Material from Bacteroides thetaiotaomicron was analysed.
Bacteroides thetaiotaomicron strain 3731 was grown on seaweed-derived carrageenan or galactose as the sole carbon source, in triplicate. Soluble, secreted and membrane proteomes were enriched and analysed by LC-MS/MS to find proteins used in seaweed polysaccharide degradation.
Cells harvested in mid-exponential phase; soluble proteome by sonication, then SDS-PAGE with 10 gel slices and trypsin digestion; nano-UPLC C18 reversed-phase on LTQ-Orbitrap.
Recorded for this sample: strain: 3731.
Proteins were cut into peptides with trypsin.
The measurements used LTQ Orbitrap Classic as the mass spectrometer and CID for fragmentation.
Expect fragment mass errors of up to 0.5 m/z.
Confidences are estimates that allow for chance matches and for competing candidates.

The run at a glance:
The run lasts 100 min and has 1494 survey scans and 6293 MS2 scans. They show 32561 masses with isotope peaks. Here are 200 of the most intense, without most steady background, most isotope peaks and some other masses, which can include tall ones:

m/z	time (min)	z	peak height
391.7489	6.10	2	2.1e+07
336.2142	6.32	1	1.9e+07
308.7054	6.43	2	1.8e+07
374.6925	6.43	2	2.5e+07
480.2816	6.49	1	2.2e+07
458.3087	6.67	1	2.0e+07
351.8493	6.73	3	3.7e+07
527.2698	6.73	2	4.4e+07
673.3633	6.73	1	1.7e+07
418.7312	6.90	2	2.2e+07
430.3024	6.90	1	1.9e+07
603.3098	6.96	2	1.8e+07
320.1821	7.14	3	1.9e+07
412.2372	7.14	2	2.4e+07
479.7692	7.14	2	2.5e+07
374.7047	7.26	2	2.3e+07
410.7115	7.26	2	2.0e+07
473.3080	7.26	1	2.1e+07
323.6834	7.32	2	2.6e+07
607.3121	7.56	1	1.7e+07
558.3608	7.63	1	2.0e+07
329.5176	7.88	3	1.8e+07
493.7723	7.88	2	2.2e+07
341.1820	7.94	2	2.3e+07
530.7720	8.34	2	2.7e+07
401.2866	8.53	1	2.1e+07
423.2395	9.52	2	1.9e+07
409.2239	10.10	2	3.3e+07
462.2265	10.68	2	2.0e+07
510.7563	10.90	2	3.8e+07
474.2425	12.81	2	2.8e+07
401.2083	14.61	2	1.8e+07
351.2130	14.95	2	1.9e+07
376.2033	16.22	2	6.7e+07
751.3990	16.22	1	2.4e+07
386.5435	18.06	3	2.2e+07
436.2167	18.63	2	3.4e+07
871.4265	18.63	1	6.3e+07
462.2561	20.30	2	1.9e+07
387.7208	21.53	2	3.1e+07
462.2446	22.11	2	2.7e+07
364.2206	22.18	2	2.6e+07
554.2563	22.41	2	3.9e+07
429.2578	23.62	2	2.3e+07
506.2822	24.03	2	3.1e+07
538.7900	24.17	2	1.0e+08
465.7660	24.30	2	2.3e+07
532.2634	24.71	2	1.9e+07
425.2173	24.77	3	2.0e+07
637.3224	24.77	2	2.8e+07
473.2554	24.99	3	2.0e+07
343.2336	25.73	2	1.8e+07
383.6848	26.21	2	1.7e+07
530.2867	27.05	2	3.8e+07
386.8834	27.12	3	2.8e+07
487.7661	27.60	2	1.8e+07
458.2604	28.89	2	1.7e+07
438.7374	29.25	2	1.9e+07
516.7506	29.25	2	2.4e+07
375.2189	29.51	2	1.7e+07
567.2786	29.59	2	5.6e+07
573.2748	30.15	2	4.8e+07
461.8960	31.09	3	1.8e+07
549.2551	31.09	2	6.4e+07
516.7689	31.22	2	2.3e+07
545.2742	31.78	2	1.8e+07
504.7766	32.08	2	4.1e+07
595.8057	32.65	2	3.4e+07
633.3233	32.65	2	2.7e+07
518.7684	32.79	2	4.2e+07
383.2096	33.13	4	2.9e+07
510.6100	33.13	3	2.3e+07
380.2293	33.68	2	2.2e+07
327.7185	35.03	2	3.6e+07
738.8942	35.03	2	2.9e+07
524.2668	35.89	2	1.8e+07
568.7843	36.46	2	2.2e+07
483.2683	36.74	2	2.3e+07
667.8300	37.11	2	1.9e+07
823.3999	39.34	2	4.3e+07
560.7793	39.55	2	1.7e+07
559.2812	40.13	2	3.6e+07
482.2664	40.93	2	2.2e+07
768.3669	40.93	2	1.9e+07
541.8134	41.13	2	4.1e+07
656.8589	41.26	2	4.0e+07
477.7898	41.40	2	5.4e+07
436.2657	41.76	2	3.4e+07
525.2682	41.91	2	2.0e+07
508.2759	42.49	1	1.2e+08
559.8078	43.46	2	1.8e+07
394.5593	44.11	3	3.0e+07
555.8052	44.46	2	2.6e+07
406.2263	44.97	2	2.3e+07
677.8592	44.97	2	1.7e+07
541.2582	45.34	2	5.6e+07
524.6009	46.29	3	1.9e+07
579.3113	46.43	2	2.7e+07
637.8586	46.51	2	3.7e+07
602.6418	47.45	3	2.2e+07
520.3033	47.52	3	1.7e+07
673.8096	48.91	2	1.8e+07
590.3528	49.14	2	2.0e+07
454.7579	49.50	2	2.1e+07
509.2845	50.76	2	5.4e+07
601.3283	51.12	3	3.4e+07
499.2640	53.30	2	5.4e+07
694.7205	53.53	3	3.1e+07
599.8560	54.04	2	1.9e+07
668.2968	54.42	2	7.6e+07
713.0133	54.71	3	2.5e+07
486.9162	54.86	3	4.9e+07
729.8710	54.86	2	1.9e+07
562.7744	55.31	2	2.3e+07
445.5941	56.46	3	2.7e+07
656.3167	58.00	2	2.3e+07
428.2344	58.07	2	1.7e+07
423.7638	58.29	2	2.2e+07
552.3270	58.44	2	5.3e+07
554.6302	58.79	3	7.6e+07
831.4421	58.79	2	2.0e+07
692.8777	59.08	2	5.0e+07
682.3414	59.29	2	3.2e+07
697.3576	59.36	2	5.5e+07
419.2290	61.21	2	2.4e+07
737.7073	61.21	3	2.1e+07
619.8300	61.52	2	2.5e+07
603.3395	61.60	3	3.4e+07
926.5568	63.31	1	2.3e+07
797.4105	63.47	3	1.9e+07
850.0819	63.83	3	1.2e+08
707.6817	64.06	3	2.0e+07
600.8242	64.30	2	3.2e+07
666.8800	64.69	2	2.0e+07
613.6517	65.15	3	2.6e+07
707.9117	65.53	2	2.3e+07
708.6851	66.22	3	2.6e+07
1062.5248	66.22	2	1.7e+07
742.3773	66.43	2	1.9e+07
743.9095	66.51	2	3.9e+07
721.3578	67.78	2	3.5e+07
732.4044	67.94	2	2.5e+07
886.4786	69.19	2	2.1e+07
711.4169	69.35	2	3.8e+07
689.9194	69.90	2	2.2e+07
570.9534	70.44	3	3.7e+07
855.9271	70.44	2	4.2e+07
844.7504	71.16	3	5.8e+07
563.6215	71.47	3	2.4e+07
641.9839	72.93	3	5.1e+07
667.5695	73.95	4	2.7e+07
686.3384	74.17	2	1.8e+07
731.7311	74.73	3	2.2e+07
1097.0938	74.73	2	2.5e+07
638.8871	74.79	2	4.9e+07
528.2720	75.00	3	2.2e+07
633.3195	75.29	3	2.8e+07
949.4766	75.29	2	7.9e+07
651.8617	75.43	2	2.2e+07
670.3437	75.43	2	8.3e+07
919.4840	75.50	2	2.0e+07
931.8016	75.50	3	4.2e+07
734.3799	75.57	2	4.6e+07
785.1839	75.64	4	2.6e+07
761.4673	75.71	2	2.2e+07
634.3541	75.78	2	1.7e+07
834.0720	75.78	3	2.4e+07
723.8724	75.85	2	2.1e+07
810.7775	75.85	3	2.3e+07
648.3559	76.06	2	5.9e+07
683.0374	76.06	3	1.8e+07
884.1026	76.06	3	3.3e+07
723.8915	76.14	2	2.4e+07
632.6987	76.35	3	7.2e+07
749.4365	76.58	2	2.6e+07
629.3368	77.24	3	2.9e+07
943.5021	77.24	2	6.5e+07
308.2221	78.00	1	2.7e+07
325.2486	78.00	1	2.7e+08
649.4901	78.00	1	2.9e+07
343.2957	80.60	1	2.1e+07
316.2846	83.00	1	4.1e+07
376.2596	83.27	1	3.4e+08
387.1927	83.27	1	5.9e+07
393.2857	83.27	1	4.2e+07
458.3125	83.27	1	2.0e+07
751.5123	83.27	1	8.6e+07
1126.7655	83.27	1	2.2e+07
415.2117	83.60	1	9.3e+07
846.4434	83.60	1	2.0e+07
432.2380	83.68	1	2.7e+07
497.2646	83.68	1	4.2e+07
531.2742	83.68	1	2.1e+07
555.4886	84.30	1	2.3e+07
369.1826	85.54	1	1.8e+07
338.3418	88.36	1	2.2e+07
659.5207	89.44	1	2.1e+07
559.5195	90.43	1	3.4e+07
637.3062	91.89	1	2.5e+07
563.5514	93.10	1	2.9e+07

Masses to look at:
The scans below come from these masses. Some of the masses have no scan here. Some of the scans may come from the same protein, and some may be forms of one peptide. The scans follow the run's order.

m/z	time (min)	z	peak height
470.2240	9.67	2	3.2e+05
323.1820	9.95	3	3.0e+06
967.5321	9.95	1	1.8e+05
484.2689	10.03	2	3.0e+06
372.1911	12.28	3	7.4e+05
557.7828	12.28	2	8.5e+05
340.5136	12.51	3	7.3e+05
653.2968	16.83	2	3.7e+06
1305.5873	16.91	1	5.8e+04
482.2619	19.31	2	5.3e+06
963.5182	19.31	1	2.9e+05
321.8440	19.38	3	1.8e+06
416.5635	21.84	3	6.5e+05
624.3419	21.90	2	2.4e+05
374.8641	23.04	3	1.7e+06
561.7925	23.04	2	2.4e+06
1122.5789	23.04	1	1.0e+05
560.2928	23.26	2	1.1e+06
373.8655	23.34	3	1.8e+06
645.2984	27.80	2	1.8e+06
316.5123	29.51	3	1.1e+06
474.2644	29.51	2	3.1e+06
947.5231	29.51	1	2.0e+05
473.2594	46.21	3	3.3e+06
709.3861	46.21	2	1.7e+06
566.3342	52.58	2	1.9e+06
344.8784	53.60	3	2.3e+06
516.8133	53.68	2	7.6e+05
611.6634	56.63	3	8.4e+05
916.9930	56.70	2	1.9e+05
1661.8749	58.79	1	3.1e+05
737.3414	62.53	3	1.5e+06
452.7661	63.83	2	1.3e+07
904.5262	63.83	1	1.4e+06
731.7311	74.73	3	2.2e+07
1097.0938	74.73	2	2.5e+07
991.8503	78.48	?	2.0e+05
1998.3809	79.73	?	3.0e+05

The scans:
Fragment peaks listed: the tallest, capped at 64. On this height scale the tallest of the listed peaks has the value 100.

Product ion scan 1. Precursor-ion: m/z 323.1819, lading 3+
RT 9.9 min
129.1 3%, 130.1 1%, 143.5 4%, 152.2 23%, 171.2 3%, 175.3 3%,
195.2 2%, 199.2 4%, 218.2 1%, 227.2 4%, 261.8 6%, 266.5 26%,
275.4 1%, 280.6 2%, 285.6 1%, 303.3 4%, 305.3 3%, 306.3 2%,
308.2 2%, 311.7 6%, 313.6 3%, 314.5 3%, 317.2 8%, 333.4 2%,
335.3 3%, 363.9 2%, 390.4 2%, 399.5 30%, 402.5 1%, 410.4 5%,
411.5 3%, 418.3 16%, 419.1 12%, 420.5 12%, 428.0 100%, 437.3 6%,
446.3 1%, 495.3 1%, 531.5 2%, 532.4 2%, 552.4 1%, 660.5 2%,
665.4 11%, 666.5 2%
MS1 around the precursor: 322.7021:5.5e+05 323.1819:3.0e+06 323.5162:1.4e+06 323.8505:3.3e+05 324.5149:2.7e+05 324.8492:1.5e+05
Assignment: LGHEIDRK 0.99
Matched peaks: 152.2 (y2^2+) | 171.2 (b2) | 266.5 (y4^2+ or y6^3+) | 303.3 (y2) | 308.2 (b3) | 317.2 (precursor-18^3+) | 333.4 (b6^2+) | 399.5 (y6^2+) | 418.3 (y3) | 428.0 (y7^2+) | 437.3 (b4) | 531.5 (y4) | 660.5 (y5) | 665.4 (b6) | 666.5 (b6 13C)

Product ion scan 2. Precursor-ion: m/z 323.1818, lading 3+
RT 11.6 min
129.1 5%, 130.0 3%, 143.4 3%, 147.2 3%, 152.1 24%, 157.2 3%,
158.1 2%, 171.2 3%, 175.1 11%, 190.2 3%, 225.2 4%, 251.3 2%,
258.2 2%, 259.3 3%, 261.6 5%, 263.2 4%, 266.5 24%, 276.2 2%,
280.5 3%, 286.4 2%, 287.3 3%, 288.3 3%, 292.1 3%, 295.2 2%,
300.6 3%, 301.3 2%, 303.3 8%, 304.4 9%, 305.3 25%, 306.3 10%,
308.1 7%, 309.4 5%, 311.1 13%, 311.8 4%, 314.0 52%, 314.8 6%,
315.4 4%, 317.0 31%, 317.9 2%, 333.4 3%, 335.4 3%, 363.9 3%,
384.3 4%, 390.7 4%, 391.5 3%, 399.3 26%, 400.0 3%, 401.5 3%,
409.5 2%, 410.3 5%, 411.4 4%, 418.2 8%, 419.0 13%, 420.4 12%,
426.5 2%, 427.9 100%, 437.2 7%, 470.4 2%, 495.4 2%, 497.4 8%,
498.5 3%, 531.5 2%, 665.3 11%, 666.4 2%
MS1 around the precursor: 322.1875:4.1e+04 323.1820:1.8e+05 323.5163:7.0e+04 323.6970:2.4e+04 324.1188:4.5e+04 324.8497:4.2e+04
The same precursor as scan 1, but 2 min later. Shared peaks include scan 1's b2, b3, b4, b6, y2^2+, y3, y6^2+ and y7^2+.
Assignment: LGHEIDRK 0.99
Matched peaks: 147.2 (y1) | 152.1 (y2^2+) | 171.2 (b2) | 266.5 (y4^2+ or y6^3+) | 308.1 (b3) | 317.0 (precursor-18^3+) | 399.3 (y6^2+) | 418.2 (y3) | 427.9 (y7^2+) | 437.2 (b4) | 665.3 (b6) | 666.4 (b6 13C)

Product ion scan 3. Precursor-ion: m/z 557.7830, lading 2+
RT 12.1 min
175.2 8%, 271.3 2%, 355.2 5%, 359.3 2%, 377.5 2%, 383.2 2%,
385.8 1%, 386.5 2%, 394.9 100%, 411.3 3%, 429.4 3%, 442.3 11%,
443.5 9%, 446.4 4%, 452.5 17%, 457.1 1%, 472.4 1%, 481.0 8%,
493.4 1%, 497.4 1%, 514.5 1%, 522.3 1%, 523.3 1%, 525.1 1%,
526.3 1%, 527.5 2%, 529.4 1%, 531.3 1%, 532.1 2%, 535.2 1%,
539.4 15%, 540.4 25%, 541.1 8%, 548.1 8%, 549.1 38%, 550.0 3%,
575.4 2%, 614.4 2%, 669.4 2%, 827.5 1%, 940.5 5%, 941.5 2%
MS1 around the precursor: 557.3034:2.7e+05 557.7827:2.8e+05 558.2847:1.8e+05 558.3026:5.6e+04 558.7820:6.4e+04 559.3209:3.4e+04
Assignment: GPGN[Deamidated]GRESAIR 0.98
Matched peaks: 175.2 (y1) | 271.3 (y2-17) | 359.3 (y3) | 394.9 (y7^2+) | 429.4 (y4-17) | 446.4 (y4) | 452.5 (y8^2+) | 481.0 (y9^2+) | 540.4 (b6) | 549.1 (precursor-18^2+) | 669.4 (b7) | 827.5 (b9) | 940.5 (b10) | 941.5 (b10 13C)

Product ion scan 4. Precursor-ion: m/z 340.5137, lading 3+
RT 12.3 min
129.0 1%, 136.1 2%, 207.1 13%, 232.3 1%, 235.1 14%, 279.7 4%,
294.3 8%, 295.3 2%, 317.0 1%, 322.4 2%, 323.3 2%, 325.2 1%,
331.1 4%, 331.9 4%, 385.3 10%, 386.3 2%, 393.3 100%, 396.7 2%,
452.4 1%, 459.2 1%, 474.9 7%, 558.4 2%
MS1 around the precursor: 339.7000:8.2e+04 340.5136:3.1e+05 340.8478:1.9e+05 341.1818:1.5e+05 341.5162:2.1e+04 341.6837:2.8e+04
Assignment: AYVKGPGN[Deamidated]GR 0.65
Matched peaks: 207.1 (a2) | 235.1 (b2) | 279.7 (y6^2+) | 393.3 (y8^2+) | 474.9 (y9^2+) | 558.4 (y6)

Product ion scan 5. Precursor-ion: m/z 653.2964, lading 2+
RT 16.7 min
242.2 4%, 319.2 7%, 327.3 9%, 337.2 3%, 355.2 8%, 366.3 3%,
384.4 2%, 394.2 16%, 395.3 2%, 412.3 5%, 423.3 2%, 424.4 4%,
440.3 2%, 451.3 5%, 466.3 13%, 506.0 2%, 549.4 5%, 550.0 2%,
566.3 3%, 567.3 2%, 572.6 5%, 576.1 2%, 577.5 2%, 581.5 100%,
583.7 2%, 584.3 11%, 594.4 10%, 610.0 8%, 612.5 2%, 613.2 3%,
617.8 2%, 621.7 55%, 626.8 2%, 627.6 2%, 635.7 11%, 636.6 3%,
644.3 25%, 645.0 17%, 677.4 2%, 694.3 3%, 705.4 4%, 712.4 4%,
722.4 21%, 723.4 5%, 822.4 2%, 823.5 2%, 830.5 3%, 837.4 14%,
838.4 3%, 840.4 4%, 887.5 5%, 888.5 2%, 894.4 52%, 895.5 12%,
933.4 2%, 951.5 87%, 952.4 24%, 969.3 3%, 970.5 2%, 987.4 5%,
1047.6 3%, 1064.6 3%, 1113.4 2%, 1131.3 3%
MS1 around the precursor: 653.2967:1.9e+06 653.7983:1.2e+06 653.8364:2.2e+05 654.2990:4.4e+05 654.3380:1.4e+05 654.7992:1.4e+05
Assignment: SGPLGGDQQM[Oxidation]GSR 0.99
Matched peaks: 242.2 (b3) | 319.2 (y3) | 327.3 (a4) | 337.2 (b4-18) | 355.2 (b4) | 394.2 (b5-18) | 395.3 (b5-18 13C) | 412.3 (b5) | 451.3 (b6-18) | 466.3 (y4) | 566.3 (b7-18) | 581.5 (y11^2+) | 584.3 (b7) | 594.4 (y5) | 610.0 (y12^2+) | 644.3 (precursor-18^2+) | 694.3 (b8-18) | 705.4 (y6-17) | 712.4 (b8) | 722.4 (y6) | 723.4 (y6 13C) | 822.4 (b9-18) | 837.4 (y7) | 838.4 (y7 13C) | 840.4 (b9) | 894.4 (y8) | 895.5 (y8 13C) | 933.4 (y9-18) | 951.5 (y9) | 952.4 (y9 13C) | 987.4 (b10) | 1047.6 (y10-17) | 1064.6 (y10)

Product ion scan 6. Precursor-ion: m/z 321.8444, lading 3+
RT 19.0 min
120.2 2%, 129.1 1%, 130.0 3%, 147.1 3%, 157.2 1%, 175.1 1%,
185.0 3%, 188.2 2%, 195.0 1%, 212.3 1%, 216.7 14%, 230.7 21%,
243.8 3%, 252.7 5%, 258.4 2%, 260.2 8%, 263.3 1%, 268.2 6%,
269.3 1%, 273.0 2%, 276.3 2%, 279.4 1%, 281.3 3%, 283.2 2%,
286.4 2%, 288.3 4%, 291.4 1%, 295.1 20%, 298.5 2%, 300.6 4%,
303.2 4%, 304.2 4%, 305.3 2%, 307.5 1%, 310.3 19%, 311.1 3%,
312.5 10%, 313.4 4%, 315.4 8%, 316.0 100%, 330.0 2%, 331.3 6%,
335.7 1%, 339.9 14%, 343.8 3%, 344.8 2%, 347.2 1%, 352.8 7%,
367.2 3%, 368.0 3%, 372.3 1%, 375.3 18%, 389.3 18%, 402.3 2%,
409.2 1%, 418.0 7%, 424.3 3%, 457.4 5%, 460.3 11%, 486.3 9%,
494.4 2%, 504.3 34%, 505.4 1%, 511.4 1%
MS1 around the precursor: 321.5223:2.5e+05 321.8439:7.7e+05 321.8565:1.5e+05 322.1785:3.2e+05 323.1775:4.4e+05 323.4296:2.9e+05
Assignment: KM[Oxidation]LAEDLK 0.99
Matched peaks: 147.1 (y1) | 230.7 (b4^2+) | 252.7 (y4^2+) | 260.2 (y2) | 288.3 (y5^2+) | 295.1 (b5^2+) | 316.0 (precursor-18^3+) | 375.3 (y3) | 389.3 (b3) | 460.3 (b4) | 486.3 (y4-18) | 504.3 (y4) | 505.4 (y4 13C)

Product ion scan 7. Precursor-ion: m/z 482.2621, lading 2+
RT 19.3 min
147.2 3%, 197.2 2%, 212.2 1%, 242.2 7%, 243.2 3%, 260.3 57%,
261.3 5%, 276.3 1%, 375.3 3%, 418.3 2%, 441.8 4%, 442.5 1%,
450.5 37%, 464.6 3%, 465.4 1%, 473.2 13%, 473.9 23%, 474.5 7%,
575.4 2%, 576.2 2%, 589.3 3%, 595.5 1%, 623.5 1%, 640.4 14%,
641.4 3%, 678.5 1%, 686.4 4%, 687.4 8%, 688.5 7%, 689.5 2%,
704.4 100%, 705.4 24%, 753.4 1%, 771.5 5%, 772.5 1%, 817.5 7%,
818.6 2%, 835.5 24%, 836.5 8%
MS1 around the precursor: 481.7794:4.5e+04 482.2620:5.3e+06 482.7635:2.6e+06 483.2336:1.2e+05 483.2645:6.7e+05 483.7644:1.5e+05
Same neutral mass as scan 6, at another charge and at about the same time. The peaks in common include scan 6's y1, y2 and y3.
Assignment: KM[Oxidation]LAEDLK 0.99
Matched peaks: 147.2 (y1) | 242.2 (y2-18) | 260.3 (y2) | 375.3 (y3) | 473.2 (precursor-18^2+) | 575.4 (y5) | 589.3 (b5) | 686.4 (b6-18) | 687.4 (b6-17) | 704.4 (b6) | 705.4 (b6 13C) | 835.5 (y7) | 836.5 (y7 13C)

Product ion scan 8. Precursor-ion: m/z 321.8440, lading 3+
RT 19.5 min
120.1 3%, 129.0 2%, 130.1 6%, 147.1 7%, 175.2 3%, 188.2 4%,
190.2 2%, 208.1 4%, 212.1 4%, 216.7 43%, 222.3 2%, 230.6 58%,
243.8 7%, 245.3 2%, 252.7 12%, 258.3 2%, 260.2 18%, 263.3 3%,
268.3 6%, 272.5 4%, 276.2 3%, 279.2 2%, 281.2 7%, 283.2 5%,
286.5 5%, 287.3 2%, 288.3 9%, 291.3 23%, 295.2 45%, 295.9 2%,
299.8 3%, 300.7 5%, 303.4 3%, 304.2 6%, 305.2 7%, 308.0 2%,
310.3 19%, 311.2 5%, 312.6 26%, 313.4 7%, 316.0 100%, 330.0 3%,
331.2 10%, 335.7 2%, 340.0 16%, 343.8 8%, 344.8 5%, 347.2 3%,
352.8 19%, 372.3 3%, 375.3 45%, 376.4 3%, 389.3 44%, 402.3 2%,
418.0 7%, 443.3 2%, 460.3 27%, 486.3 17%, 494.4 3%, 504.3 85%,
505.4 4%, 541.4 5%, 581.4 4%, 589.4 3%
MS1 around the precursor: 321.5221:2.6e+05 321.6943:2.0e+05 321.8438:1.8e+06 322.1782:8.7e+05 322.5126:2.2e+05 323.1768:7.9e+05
Same neutral mass as scan 7, in a different charge state and at about the same time. Shared peaks include scan 7's b5, y1, y2 and y3.
Assignment: KM[Oxidation]LAEDLK 0.99
Matched peaks: 147.1 (y1) | 230.6 (b4^2+) | 252.7 (y4^2+) | 260.2 (y2) | 276.2 (b2) | 288.3 (y5^2+) | 295.2 (b5^2+) | 316.0 (precursor-18^3+) | 343.8 (b6-18^2+) | 352.8 (b6^2+) | 375.3 (y3) | 376.4 (y3 13C) | 389.3 (b3) | 460.3 (b4) | 486.3 (y4-18) | 504.3 (y4) | 505.4 (y4 13C) | 589.4 (b5)

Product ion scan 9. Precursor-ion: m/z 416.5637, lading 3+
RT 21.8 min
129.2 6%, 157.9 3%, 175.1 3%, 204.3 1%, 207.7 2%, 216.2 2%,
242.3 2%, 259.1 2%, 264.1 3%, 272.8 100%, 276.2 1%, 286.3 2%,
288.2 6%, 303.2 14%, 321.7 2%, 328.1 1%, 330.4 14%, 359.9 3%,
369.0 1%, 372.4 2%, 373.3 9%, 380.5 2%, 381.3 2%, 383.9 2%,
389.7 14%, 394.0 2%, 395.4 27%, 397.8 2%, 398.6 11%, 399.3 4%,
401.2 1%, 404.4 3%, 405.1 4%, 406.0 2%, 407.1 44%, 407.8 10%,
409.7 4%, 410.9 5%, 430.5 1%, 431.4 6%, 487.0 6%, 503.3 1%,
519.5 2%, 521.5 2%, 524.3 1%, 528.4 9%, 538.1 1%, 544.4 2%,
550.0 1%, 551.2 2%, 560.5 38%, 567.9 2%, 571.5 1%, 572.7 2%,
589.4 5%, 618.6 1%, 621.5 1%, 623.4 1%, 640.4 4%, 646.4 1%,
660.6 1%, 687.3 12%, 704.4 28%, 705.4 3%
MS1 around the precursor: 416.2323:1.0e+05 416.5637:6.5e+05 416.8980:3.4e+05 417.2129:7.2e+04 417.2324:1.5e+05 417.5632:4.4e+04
Relative to scan 7, the neutral mass is about 284.16 Da heavier. Shared peaks include that scan's b5 and b6. Shifted by that mass: scan 7's y1 to 431.4 (y3 here).
Assignment: KM[Oxidation]LAEDLKQR 0.99
Matched peaks: 175.1 (y1) | 259.1 (b2-17) | 272.8 (y4^2+) | 303.2 (y2) | 330.4 (y5^2+) | 431.4 (y3) | 487.0 (y8^2+) | 528.4 (b9-18^2+) | 560.5 (y9^2+) | 589.4 (b5) | 704.4 (b6) | 705.4 (b6 13C)

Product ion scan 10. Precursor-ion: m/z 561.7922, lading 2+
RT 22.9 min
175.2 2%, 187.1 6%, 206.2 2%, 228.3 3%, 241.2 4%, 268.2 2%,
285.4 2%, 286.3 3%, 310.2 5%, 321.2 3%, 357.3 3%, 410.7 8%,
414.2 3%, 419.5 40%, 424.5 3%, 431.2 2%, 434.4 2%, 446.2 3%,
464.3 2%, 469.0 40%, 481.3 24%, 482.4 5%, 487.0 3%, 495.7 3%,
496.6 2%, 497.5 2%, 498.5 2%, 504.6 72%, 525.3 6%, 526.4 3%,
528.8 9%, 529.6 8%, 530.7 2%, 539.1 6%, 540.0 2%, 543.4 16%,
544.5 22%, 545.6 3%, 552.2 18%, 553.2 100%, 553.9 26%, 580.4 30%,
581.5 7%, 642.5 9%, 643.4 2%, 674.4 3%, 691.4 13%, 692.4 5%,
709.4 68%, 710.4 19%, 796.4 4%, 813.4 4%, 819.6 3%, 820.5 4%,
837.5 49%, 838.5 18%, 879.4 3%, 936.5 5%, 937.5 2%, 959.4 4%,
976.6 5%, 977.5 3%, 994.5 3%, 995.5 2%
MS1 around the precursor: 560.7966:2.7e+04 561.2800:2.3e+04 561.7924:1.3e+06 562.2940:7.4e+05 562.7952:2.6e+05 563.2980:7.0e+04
Assignment: DAVKEVGNYK 0.99
Matched peaks: 187.1 (b2) | 268.2 (b3-18) | 286.3 (b3) | 310.2 (y2) | 414.2 (b4) | 419.5 (y7^2+) | 464.3 (y4-17) | 469.0 (y8^2+) | 481.3 (y4) | 482.4 (y4 13C) | 504.6 (y9^2+) | 525.3 (b5-18) | 543.4 (b5) | 553.2 (precursor-18^2+) | 580.4 (y5) | 581.5 (y5 13C) | 642.5 (b6) | 643.4 (b6 13C) | 691.4 (y6-18) | 709.4 (y6) | 710.4 (y6 13C) | 796.4 (b8-17) | 813.4 (b8) | 819.6 (y7-18) | 820.5 (y7-17) | 837.5 (y7) | 838.5 (y7 13C) | 936.5 (y8) | 937.5 (y8 13C) | 959.4 (b9-17) | 976.6 (b9) | 977.5 (b9 13C)

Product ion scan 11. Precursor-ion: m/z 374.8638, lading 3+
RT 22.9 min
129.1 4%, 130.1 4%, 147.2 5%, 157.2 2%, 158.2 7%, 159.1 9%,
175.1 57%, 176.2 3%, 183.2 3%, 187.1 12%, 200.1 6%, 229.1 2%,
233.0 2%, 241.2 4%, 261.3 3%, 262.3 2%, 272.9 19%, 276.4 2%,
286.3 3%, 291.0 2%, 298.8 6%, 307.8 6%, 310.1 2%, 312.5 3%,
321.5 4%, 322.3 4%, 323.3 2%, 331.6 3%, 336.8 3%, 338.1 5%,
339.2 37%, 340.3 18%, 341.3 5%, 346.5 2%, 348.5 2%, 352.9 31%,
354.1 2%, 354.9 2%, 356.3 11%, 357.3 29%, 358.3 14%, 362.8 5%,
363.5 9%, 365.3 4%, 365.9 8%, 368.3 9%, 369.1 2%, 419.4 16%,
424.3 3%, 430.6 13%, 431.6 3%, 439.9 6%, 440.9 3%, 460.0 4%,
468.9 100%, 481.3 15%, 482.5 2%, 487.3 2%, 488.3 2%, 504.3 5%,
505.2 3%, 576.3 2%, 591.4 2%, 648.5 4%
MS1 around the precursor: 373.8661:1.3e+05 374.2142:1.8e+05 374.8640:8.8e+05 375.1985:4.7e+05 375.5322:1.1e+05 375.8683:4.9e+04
The same neutral mass as scan 10, at another charge and at about the same time. Shared peaks include scan 10's b2, y2, y4, y7^2+ and y8^2+.
Assignment: DAVKEVGNYK 0.99
Matched peaks: 147.2 (y1) | 159.1 (a2) | 187.1 (b2) | 310.1 (y2) | 419.4 (y7^2+) | 424.3 (y3) | 468.9 (y8^2+) | 481.3 (y4) | 482.5 (y4 13C)

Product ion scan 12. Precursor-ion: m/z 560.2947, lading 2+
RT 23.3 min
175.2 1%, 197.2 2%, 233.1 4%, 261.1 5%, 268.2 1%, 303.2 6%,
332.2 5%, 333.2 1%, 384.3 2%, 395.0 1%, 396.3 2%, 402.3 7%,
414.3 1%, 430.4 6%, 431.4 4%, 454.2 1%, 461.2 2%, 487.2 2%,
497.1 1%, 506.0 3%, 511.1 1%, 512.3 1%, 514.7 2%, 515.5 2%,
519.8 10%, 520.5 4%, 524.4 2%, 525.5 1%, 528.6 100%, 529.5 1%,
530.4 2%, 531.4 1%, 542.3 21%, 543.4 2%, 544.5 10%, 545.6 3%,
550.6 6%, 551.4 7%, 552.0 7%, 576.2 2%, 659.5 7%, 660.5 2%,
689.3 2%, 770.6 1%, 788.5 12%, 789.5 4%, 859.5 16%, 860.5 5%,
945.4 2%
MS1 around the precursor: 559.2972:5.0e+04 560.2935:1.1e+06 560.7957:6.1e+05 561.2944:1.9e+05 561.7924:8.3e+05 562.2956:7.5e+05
Relative to scan 9, this peptide measures about 128.09 Da lighter. The peaks in common include that scan's y1 and y2. Shifted by that mass: that scan's b6 to 576.2 (b5 here).
Assignment: M[Oxidation]LAEDLKQR 0.99
Matched peaks: 175.2 (y1) | 233.1 (a2) | 261.1 (b2) | 303.2 (y2) | 332.2 (b3) | 430.4 (y7^2+) | 544.5 (y4) | 545.6 (y4 13C) | 551.4 (precursor-18^2+) | 576.2 (b5) | 659.5 (y5) | 660.5 (y5 13C) | 788.5 (y6) | 859.5 (y7) | 860.5 (y7 13C)

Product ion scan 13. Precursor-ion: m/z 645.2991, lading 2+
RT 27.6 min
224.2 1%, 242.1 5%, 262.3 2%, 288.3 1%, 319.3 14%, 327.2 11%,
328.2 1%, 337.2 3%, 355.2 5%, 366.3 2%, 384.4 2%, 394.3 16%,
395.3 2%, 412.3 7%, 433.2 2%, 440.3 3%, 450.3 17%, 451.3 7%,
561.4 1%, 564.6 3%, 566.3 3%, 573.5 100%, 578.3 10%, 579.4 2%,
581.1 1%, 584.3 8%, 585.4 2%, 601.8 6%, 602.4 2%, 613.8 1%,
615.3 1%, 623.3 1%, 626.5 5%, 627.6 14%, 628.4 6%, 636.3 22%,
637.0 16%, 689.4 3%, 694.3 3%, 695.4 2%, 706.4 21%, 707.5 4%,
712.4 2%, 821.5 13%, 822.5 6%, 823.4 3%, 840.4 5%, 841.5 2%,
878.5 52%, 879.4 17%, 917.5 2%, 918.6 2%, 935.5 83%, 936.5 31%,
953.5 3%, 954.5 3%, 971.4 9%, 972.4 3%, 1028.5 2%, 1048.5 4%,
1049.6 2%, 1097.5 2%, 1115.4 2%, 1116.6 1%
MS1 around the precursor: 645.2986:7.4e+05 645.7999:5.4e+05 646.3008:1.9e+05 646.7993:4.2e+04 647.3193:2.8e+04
Relative to scan 5, this peptide measures about 15.99 Da lighter. Recurring here: scan 5's b3, b4, b5, b7, b8, b9 and y3. Shifted by that mass: scan 5's b10 to 971.4, y4 to 450.3, y5 to 578.3, y6 to 706.4, y7 to 821.5.
Assignment: SGPLGGDQQMGSR 0.99
Matched peaks: 242.1 (b3) | 319.3 (y3) | 327.2 (a4) | 337.2 (b4-18) | 355.2 (b4) | 384.4 (a5) | 394.3 (b5-18) | 395.3 (b5-18 13C) | 412.3 (b5) | 433.2 (y4-17) | 450.3 (y4) | 566.3 (b7-18) | 573.5 (y11^2+) | 578.3 (y5) | 579.4 (y5 13C) | 584.3 (b7) | 585.4 (b7 13C) | 601.8 (y12^2+) | 636.3 (precursor-18^2+) | 689.4 (y6-17) | 694.3 (b8-18) | 706.4 (y6) | 707.5 (y6 13C) | 712.4 (b8) | 821.5 (y7) | 840.4 (b9) | 841.5 (b9 13C) | 878.5 (y8) | 879.4 (y8 13C) | 917.5 (y9-18) | 935.5 (y9) | 936.5 (y9 13C) | 953.5 (b10-18) | 971.4 (b10) | 972.4 (b10 13C) | 1028.5 (b11) | 1048.5 (y10) | 1049.6 (y10 13C)

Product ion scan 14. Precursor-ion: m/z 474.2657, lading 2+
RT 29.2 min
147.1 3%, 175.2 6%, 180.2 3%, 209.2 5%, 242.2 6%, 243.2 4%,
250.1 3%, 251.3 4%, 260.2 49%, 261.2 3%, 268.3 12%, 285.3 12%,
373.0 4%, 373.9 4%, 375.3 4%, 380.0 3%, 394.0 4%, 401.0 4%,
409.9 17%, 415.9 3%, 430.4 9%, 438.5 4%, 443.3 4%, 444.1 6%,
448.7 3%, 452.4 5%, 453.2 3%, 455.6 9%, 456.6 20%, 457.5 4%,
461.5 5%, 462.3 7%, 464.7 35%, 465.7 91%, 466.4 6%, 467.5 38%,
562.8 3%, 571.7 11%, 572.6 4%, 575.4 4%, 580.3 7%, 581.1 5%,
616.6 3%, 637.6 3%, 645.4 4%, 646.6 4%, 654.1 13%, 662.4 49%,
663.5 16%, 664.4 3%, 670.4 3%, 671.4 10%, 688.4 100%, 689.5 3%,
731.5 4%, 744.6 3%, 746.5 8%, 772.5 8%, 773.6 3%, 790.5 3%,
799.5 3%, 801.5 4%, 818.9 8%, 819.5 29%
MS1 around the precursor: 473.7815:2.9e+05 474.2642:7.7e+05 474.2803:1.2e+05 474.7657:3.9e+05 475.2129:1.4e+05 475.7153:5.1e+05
Relative to scan 7, the neutral mass is about 15.99 Da lighter. Shared peaks include that scan's y1, y3 and y5. Shifted by that mass: that scan's y7 to 819.5.
Assignment: KMLAEDLK 0.98
Matched peaks: 147.1 (y1) | 260.2 (y2 or b2) | 375.3 (y3) | 465.7 (precursor-18^2+) | 575.4 (y5) | 671.4 (b6-17 or y6-17) | 688.4 (y6) | 689.5 (y6 13C) | 819.5 (y7)

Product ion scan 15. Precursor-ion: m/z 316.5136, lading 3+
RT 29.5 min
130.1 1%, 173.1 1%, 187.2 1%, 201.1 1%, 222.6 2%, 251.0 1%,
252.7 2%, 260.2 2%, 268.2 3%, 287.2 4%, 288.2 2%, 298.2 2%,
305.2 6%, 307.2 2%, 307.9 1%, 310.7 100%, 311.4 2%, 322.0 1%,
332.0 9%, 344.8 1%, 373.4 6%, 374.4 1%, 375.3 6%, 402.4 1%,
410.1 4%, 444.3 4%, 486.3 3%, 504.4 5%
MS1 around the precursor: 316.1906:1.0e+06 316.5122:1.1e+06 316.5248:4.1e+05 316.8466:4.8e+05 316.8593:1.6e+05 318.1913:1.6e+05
Against scan 8, the neutral mass is about 15.99 Da lighter. Recurring here: scan 8's y3 and y4. Shifted by that mass, divided by the ion's charge: that scan's b3 to 373.4, b4 to 444.3, b5^2+ to 287.2.
Assignment: KMLAEDLK 0.98
Matched peaks: 287.2 (b5^2+) | 310.7 (precursor-18^3+) | 373.4 (b3) | 374.4 (b3 13C) | 375.3 (y3) | 444.3 (b4) | 486.3 (y4-18) | 504.4 (y4)

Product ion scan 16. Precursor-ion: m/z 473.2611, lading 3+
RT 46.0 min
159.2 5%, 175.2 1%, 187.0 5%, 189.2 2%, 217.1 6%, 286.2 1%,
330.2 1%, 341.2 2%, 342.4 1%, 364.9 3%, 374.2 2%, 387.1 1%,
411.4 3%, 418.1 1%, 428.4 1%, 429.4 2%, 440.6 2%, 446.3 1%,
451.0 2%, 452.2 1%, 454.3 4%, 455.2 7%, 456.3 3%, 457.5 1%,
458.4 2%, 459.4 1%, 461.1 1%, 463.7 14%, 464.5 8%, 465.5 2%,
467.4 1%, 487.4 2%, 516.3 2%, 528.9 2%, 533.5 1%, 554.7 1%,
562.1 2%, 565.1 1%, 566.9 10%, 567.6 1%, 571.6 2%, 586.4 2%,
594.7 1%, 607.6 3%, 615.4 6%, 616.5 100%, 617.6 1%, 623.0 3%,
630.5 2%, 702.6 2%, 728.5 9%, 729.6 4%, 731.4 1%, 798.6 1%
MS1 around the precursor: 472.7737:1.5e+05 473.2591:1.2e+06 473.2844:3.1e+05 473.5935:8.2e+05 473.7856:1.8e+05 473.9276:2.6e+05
Assignment: SVVTEAVESVNKR 0.90
Matched peaks: 159.2 (a2) | 187.0 (b2) | 411.4 (y11^3+) | 566.9 (y10^2+) | 586.4 (y5-17) | 616.5 (y11^2+)

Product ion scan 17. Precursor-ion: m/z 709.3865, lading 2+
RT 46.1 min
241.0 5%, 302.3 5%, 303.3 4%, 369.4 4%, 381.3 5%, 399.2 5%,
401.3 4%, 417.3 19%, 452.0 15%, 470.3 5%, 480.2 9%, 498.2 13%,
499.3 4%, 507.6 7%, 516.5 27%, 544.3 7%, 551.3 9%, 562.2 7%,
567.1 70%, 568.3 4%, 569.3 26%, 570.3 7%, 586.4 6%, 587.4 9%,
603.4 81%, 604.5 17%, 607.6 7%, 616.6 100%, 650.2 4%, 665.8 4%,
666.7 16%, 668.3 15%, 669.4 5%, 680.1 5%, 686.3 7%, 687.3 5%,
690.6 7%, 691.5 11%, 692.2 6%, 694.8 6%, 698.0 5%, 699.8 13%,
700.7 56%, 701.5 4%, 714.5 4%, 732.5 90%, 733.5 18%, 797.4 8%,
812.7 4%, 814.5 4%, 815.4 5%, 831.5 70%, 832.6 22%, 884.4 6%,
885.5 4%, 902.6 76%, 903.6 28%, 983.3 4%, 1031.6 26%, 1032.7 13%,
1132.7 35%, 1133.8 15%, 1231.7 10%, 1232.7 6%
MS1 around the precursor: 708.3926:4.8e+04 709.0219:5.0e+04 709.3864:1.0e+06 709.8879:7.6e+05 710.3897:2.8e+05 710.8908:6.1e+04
Assignment: SVVTEAVESVNKR 0.99
Matched peaks: 303.3 (y2) | 369.4 (b4-18) | 399.2 (y3-18) | 417.3 (y3) | 452.0 (y8^2+) | 567.1 (y10^2+) | 569.3 (b6-18) | 570.3 (b6-18 13C) | 586.4 (y5-17) | 587.4 (b6) | 603.4 (y5) | 604.5 (y5 13C) | 616.6 (y11^2+) | 686.3 (b7) | 700.7 (precursor-18^2+) | 714.5 (y6-18) | 732.5 (y6) | 733.5 (y6 13C) | 814.5 (y7-17) | 815.4 (b8) | 831.5 (y7) | 832.6 (y7 13C) | 902.6 (y8) | 903.6 (y8 13C) | 1031.6 (y9) | 1032.7 (y9 13C) | 1132.7 (y10) | 1133.8 (y10 13C) | 1231.7 (y11) | 1232.7 (y11 13C)

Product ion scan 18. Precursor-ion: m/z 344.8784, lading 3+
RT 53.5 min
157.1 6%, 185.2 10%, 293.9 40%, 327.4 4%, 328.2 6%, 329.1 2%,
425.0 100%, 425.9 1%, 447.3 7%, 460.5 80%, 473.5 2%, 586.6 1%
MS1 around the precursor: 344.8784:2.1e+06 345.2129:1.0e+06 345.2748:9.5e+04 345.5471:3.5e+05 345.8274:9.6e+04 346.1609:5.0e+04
Assignment: IAFDLGLRK 0.99
Matched peaks: 157.1 (a2) | 185.2 (b2) | 293.9 (y5^2+) | 425.0 (y7^2+) | 447.3 (b4) | 460.5 (y8^2+) | 473.5 (y4) | 586.6 (y5)

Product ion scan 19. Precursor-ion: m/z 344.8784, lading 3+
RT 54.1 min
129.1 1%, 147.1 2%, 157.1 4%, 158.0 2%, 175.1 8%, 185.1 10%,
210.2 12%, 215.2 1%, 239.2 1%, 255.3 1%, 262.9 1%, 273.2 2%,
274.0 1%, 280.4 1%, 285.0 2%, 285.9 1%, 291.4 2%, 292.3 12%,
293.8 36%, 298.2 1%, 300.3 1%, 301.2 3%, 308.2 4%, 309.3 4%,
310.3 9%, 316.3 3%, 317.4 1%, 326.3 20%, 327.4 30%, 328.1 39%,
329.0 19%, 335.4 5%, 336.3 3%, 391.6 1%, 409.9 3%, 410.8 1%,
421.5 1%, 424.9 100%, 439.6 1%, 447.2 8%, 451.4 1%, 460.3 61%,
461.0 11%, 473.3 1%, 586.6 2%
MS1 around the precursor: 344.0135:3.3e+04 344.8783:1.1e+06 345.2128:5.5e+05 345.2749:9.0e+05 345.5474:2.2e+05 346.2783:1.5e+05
Same precursor as scan 18. Shared peaks include scan 18's b2, b4, y5, y5^2+, y7^2+ and y8^2+.
Assignment: IAFDLGLRK 0.98
Matched peaks: 157.1 (a2) | 185.1 (b2) | 293.8 (y5^2+) | 424.9 (y7^2+) | 447.2 (b4) | 460.3 (y8^2+) | 586.6 (y5)

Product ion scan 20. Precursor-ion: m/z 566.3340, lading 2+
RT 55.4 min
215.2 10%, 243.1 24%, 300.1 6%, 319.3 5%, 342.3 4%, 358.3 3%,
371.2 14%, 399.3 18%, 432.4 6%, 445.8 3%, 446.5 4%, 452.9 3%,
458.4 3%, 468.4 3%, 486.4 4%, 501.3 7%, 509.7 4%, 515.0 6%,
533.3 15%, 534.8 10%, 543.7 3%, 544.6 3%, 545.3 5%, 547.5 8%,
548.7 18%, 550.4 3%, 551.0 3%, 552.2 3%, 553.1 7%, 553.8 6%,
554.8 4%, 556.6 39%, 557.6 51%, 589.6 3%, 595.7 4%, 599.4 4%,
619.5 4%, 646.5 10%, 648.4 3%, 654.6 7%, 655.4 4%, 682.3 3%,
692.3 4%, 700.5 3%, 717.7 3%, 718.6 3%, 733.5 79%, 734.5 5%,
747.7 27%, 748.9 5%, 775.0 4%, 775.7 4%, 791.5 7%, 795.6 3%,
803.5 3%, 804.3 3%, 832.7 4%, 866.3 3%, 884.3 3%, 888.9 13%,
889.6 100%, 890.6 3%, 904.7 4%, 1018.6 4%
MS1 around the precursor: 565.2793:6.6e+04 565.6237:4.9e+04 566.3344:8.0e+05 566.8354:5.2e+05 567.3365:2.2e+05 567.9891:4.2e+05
Assignment: LEGVSLTIATK 0.99
Matched peaks: 215.2 (a2) | 243.1 (b2) | 300.1 (b3) | 319.3 (y3) | 371.2 (a4) | 399.3 (b4) | 432.4 (y4) | 468.4 (b5-18) | 533.3 (y5) | 557.6 (precursor-18^2+) | 599.4 (b6) | 646.5 (y6) | 700.5 (b7) | 733.5 (y7) | 734.5 (y7 13C) | 795.6 (b8-18) | 889.6 (y9) | 890.6 (y9 13C) | 1018.6 (y10)

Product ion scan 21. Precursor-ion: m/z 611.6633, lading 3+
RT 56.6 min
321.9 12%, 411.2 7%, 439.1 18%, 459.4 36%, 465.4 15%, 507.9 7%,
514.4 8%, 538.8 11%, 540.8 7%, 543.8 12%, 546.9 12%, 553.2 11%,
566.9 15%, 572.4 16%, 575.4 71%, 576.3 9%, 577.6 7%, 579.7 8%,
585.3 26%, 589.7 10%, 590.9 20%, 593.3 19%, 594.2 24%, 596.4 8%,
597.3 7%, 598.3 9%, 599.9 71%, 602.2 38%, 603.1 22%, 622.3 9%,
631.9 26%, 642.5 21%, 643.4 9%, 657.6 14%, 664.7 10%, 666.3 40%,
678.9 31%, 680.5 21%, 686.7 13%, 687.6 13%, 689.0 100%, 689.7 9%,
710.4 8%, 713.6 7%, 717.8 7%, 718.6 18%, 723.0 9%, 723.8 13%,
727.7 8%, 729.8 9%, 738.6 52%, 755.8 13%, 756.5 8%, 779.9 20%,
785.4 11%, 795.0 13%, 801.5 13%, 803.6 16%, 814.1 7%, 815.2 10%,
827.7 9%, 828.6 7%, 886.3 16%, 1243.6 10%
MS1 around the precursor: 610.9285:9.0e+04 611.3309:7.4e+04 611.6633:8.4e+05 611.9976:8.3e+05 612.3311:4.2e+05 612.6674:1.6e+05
Assignment: EDIVNLGYKNDIVNVK 0.99
Matched peaks: 439.1 (b4-18) | 459.4 (y4) | 465.4 (y8^2+) | 507.9 (b9-18^2+) | 546.9 (y9^2+) | 553.2 (b5-18) | 572.4 (y5) | 575.4 (y10^2+) | 622.3 (b11-18^2+) | 666.3 (b6-18) | 678.9 (b12-18^2+) | 687.6 (y6) | 689.0 (y12^2+) | 738.6 (y13^2+) | 785.4 (b14-18^2+) | 801.5 (y7) | 1243.6 (b11-18)

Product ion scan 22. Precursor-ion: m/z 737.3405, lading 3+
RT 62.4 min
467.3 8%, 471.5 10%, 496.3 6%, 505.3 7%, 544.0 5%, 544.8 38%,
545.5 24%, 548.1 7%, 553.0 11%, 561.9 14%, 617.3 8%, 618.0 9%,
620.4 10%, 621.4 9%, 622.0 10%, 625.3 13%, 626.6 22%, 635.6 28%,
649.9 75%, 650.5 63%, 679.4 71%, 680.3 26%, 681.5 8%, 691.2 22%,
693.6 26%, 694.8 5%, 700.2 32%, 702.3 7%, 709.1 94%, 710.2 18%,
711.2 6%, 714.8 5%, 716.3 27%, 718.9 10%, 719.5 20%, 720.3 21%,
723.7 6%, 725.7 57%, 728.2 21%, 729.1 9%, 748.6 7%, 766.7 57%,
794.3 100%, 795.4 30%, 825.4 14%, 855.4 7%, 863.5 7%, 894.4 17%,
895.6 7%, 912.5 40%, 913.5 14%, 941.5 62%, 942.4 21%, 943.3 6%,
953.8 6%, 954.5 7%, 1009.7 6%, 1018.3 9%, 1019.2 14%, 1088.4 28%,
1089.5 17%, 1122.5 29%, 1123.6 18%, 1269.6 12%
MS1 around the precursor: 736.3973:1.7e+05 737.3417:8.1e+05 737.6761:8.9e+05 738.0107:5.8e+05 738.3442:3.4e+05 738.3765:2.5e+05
Assignment: STADHIISSPLFM[Oxidation]DPDYER 0.99
Matched peaks: 467.3 (y3) | 471.5 (y7^2+) | 496.3 (b10-18^2+) | 505.3 (b10^2+) | 544.8 (y8^2+) | 553.0 (b11-18^2+) | 561.9 (b11^2+) | 625.3 (b6) | 626.6 (b12-18^2+) | 635.6 (b12^2+) | 649.9 (y10^2+) | 679.4 (y5) | 680.3 (y5 13C) | 693.6 (y11^2+) | 700.2 (b13-18^2+) | 709.1 (b13^2+) | 766.7 (b14^2+) | 794.3 (y6) | 795.4 (y6 13C) | 825.4 (b8) | 863.5 (b16-18^2+) | 894.4 (b9-18) | 895.6 (b9-18 13C) | 912.5 (b9) | 913.5 (b9 13C) | 941.5 (y7) | 942.4 (y7 13C) | 953.8 (b17^2+) | 1018.3 (b18^2+) | 1088.4 (y8) | 1089.5 (y8 13C) | 1122.5 (b11) | 1123.6 (b11 13C) | 1269.6 (b12)

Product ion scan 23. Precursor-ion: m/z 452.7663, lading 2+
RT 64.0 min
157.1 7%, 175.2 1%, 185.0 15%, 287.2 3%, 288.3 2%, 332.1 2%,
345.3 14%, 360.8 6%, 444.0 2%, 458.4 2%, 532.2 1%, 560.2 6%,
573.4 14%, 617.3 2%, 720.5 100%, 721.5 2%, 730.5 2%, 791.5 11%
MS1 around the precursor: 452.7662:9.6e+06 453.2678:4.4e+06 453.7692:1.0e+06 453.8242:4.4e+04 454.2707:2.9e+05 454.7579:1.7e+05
Compared with scan 18, this peptide measures about 128.10 Da lighter. Shared peaks include that scan's b2. Shifted by that mass, divided by the ion's charge: scan 18's y4 to 345.3 (y3 here), y5 to 458.4 (y4 here), y7^2+ to 360.8 (y6^2+ here).
Assignment: IAFDLGLR 0.98
Matched peaks: 175.2 (y1) | 185.0 (b2) | 287.2 (y5^2+) | 332.1 (b3) | 345.3 (y3) | 360.8 (y6^2+) | 444.0 (precursor-18^2+) | 458.4 (y4) | 560.2 (b5) | 573.4 (y5) | 617.3 (b6) | 720.5 (y6) | 721.5 (y6 13C) | 730.5 (b7) | 791.5 (y7)

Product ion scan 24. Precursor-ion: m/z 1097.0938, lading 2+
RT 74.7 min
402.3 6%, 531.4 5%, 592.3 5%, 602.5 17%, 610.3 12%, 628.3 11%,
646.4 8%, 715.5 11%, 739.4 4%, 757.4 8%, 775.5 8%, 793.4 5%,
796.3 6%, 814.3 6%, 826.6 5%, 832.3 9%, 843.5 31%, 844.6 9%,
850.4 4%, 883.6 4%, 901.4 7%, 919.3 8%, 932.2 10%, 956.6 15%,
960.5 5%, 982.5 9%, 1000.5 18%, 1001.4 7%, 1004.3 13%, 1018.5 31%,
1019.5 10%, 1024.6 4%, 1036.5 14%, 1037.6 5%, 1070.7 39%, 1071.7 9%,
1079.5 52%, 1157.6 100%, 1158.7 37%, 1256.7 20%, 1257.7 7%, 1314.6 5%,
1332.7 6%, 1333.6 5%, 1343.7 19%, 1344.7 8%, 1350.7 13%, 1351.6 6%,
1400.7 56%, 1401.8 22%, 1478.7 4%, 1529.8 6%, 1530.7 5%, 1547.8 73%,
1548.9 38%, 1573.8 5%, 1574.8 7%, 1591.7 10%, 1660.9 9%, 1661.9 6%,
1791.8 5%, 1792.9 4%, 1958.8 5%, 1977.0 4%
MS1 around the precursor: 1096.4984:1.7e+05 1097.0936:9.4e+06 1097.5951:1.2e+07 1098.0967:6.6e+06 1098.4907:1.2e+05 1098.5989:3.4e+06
Assignment: VSSTGTIFGSVSNIQIAEALAK 0.99
Matched peaks: 402.3 (y4) | 531.4 (y5) | 602.5 (y6) | 628.3 (b7-18) | 646.4 (b7) | 715.5 (y7) | 775.5 (b8-18) | 793.4 (b8) | 826.6 (y8-17) | 832.3 (b9-18) | 843.5 (y8) | 844.6 (y8 13C) | 850.4 (b9) | 919.3 (b10-18) | 956.6 (y9) | 960.5 (y19^2+) | 1004.3 (y20^2+) | 1018.5 (b11-18) | 1019.5 (b11-18 13C) | 1036.5 (b11) | 1037.6 (b11 13C) | 1070.7 (y10) | 1071.7 (y10 13C) | 1157.6 (y11) | 1158.7 (y11 13C) | 1256.7 (y12) | 1257.7 (y12 13C) | 1332.7 (b14-18) | 1343.7 (y13) | 1344.7 (y13 13C) | 1350.7 (b14) | 1351.6 (b14 13C) | 1400.7 (y14) | 1401.8 (y14 13C) | 1478.7 (b15) | 1529.8 (y15-18) | 1547.8 (y15) | 1548.9 (y15 13C) | 1573.8 (b16-18) | 1574.8 (b16-17) | 1591.7 (b16) | 1660.9 (y16) | 1661.9 (y16 13C) | 1791.8 (b18) | 1792.9 (b18 13C)

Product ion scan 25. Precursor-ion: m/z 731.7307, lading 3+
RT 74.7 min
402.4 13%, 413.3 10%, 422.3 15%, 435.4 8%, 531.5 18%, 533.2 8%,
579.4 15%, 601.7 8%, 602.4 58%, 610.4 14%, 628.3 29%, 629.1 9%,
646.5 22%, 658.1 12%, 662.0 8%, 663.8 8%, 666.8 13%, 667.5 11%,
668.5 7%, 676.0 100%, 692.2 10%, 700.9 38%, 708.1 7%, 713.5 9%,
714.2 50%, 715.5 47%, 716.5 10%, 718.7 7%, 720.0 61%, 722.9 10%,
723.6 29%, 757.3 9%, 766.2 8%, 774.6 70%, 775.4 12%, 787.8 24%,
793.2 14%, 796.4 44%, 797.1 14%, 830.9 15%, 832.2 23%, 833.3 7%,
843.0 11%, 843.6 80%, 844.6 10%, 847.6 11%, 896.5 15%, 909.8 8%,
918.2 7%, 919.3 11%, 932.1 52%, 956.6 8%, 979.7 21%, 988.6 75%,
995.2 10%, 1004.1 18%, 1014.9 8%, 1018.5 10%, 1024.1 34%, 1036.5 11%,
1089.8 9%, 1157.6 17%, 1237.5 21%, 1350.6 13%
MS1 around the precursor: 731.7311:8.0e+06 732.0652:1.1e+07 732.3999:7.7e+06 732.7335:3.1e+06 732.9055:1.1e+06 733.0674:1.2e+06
Same neutral mass as scan 24, at another charge and at about the same time. The peaks in common include that scan's y4, y5, y6, y7, y8, y9, y11 and y20^2+.
Assignment: VSSTGTIFGSVSNIQIAEALAK 0.99
Matched peaks: 402.4 (y4) | 422.3 (y8^2+) | 531.5 (y5) | 533.2 (b6) | 579.4 (y11^2+) | 602.4 (y6) | 610.4 (b13-18^2+) | 628.3 (b7-18) | 629.1 (y12^2+) | 646.5 (b7) | 676.0 (b14^2+) | 700.9 (y14^2+) | 715.5 (y7) | 716.5 (y7 13C) | 774.6 (y15^2+) | 796.4 (b16^2+) | 830.9 (y16^2+) | 832.2 (b17^2+) | 843.6 (y8) | 844.6 (y8 13C) | 896.5 (b18^2+) | 932.1 (b19^2+) | 956.6 (y9) | 979.7 (b20-18^2+) | 988.6 (b20^2+) | 1004.1 (y20^2+) | 1024.1 (b21^2+) | 1036.5 (b11) | 1157.6 (y11) | 1237.5 (b13) | 1350.6 (b14)

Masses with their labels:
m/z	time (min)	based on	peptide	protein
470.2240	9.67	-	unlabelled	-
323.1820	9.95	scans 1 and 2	LGHEIDRK	rplI
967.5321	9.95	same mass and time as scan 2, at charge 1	LGHEIDRK	rplI
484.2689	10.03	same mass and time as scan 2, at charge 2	LGHEIDRK	rplI
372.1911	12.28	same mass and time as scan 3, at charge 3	GPGN[Deamidated]GRESAIR	rpsK
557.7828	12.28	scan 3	GPGN[Deamidated]GRESAIR	rpsK
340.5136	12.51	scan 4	AYVKGPGN[Deamidated]GR (uncertain)	rpsK, if the peptide is right
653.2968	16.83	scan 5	SGPLGGDQQM[Oxidation]GSR	mgsA
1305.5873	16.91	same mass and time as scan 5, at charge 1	SGPLGGDQQM[Oxidation]GSR	mgsA
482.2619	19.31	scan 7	KM[Oxidation]LAEDLK	rplI
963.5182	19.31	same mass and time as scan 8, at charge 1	KM[Oxidation]LAEDLK	rplI
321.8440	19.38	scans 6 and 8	KM[Oxidation]LAEDLK	rplI
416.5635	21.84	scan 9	KM[Oxidation]LAEDLKQR	rplI
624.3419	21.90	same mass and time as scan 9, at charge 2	KM[Oxidation]LAEDLKQR	rplI
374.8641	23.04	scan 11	DAVKEVGNYK	rplI
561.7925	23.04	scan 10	DAVKEVGNYK	rplI
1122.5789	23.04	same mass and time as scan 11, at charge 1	DAVKEVGNYK	rplI
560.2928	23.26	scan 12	M[Oxidation]LAEDLKQR	rplI
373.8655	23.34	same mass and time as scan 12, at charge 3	M[Oxidation]LAEDLKQR	rplI
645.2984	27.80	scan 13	SGPLGGDQQMGSR	mgsA
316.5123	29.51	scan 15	KMLAEDLK	rplI
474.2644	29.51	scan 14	KMLAEDLK	rplI
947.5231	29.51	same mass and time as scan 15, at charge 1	KMLAEDLK	rplI
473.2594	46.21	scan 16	SVVTEAVESVNKR	mgsA
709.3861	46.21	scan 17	SVVTEAVESVNKR	mgsA
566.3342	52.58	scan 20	LEGVSLTIATK	rplI
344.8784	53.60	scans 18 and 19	IAFDLGLRK	rpsK
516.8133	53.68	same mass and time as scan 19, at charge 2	IAFDLGLRK	rpsK
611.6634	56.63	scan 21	EDIVNLGYKNDIVNVK	rplI
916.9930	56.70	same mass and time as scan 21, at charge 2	EDIVNLGYKNDIVNVK	rplI
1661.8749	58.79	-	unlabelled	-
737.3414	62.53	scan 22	STADHIISSPLFM[Oxidation]DPDYER	mgsA
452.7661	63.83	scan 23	IAFDLGLR	rpsK
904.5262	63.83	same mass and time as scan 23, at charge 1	IAFDLGLR	rpsK
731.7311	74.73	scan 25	VSSTGTIFGSVSNIQIAEALAK	rplI
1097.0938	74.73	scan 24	VSSTGTIFGSVSNIQIAEALAK	rplI
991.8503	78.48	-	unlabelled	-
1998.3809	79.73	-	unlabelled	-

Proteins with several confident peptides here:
- Scans 1, 2, 6, 7, 8, 9, 10, 11, 12, 14, 15, 20, 21, 24 and 25: 8 peptides of Large ribosomal subunit protein bL9 (rplI, Q8A5S7). These scans cover residues 7-22, 45-54, 72-112 and 118-127 of its 147 residues.
- Scans 3, 18, 19 and 23: 3 peptides of Small ribosomal subunit protein uS11 (rpsK, Q8A4A0). These scans cover residues 73-81 and 88-98 of its 129 residues. Scan 4 may belong here too.
- Scans 5, 13, 16, 17 and 22: 3 peptides of Methylglyoxal synthase (mgsA, A0A0P0F6Y3). These scans cover residues 67-79, 123-141 and 157-169 of its 174 residues.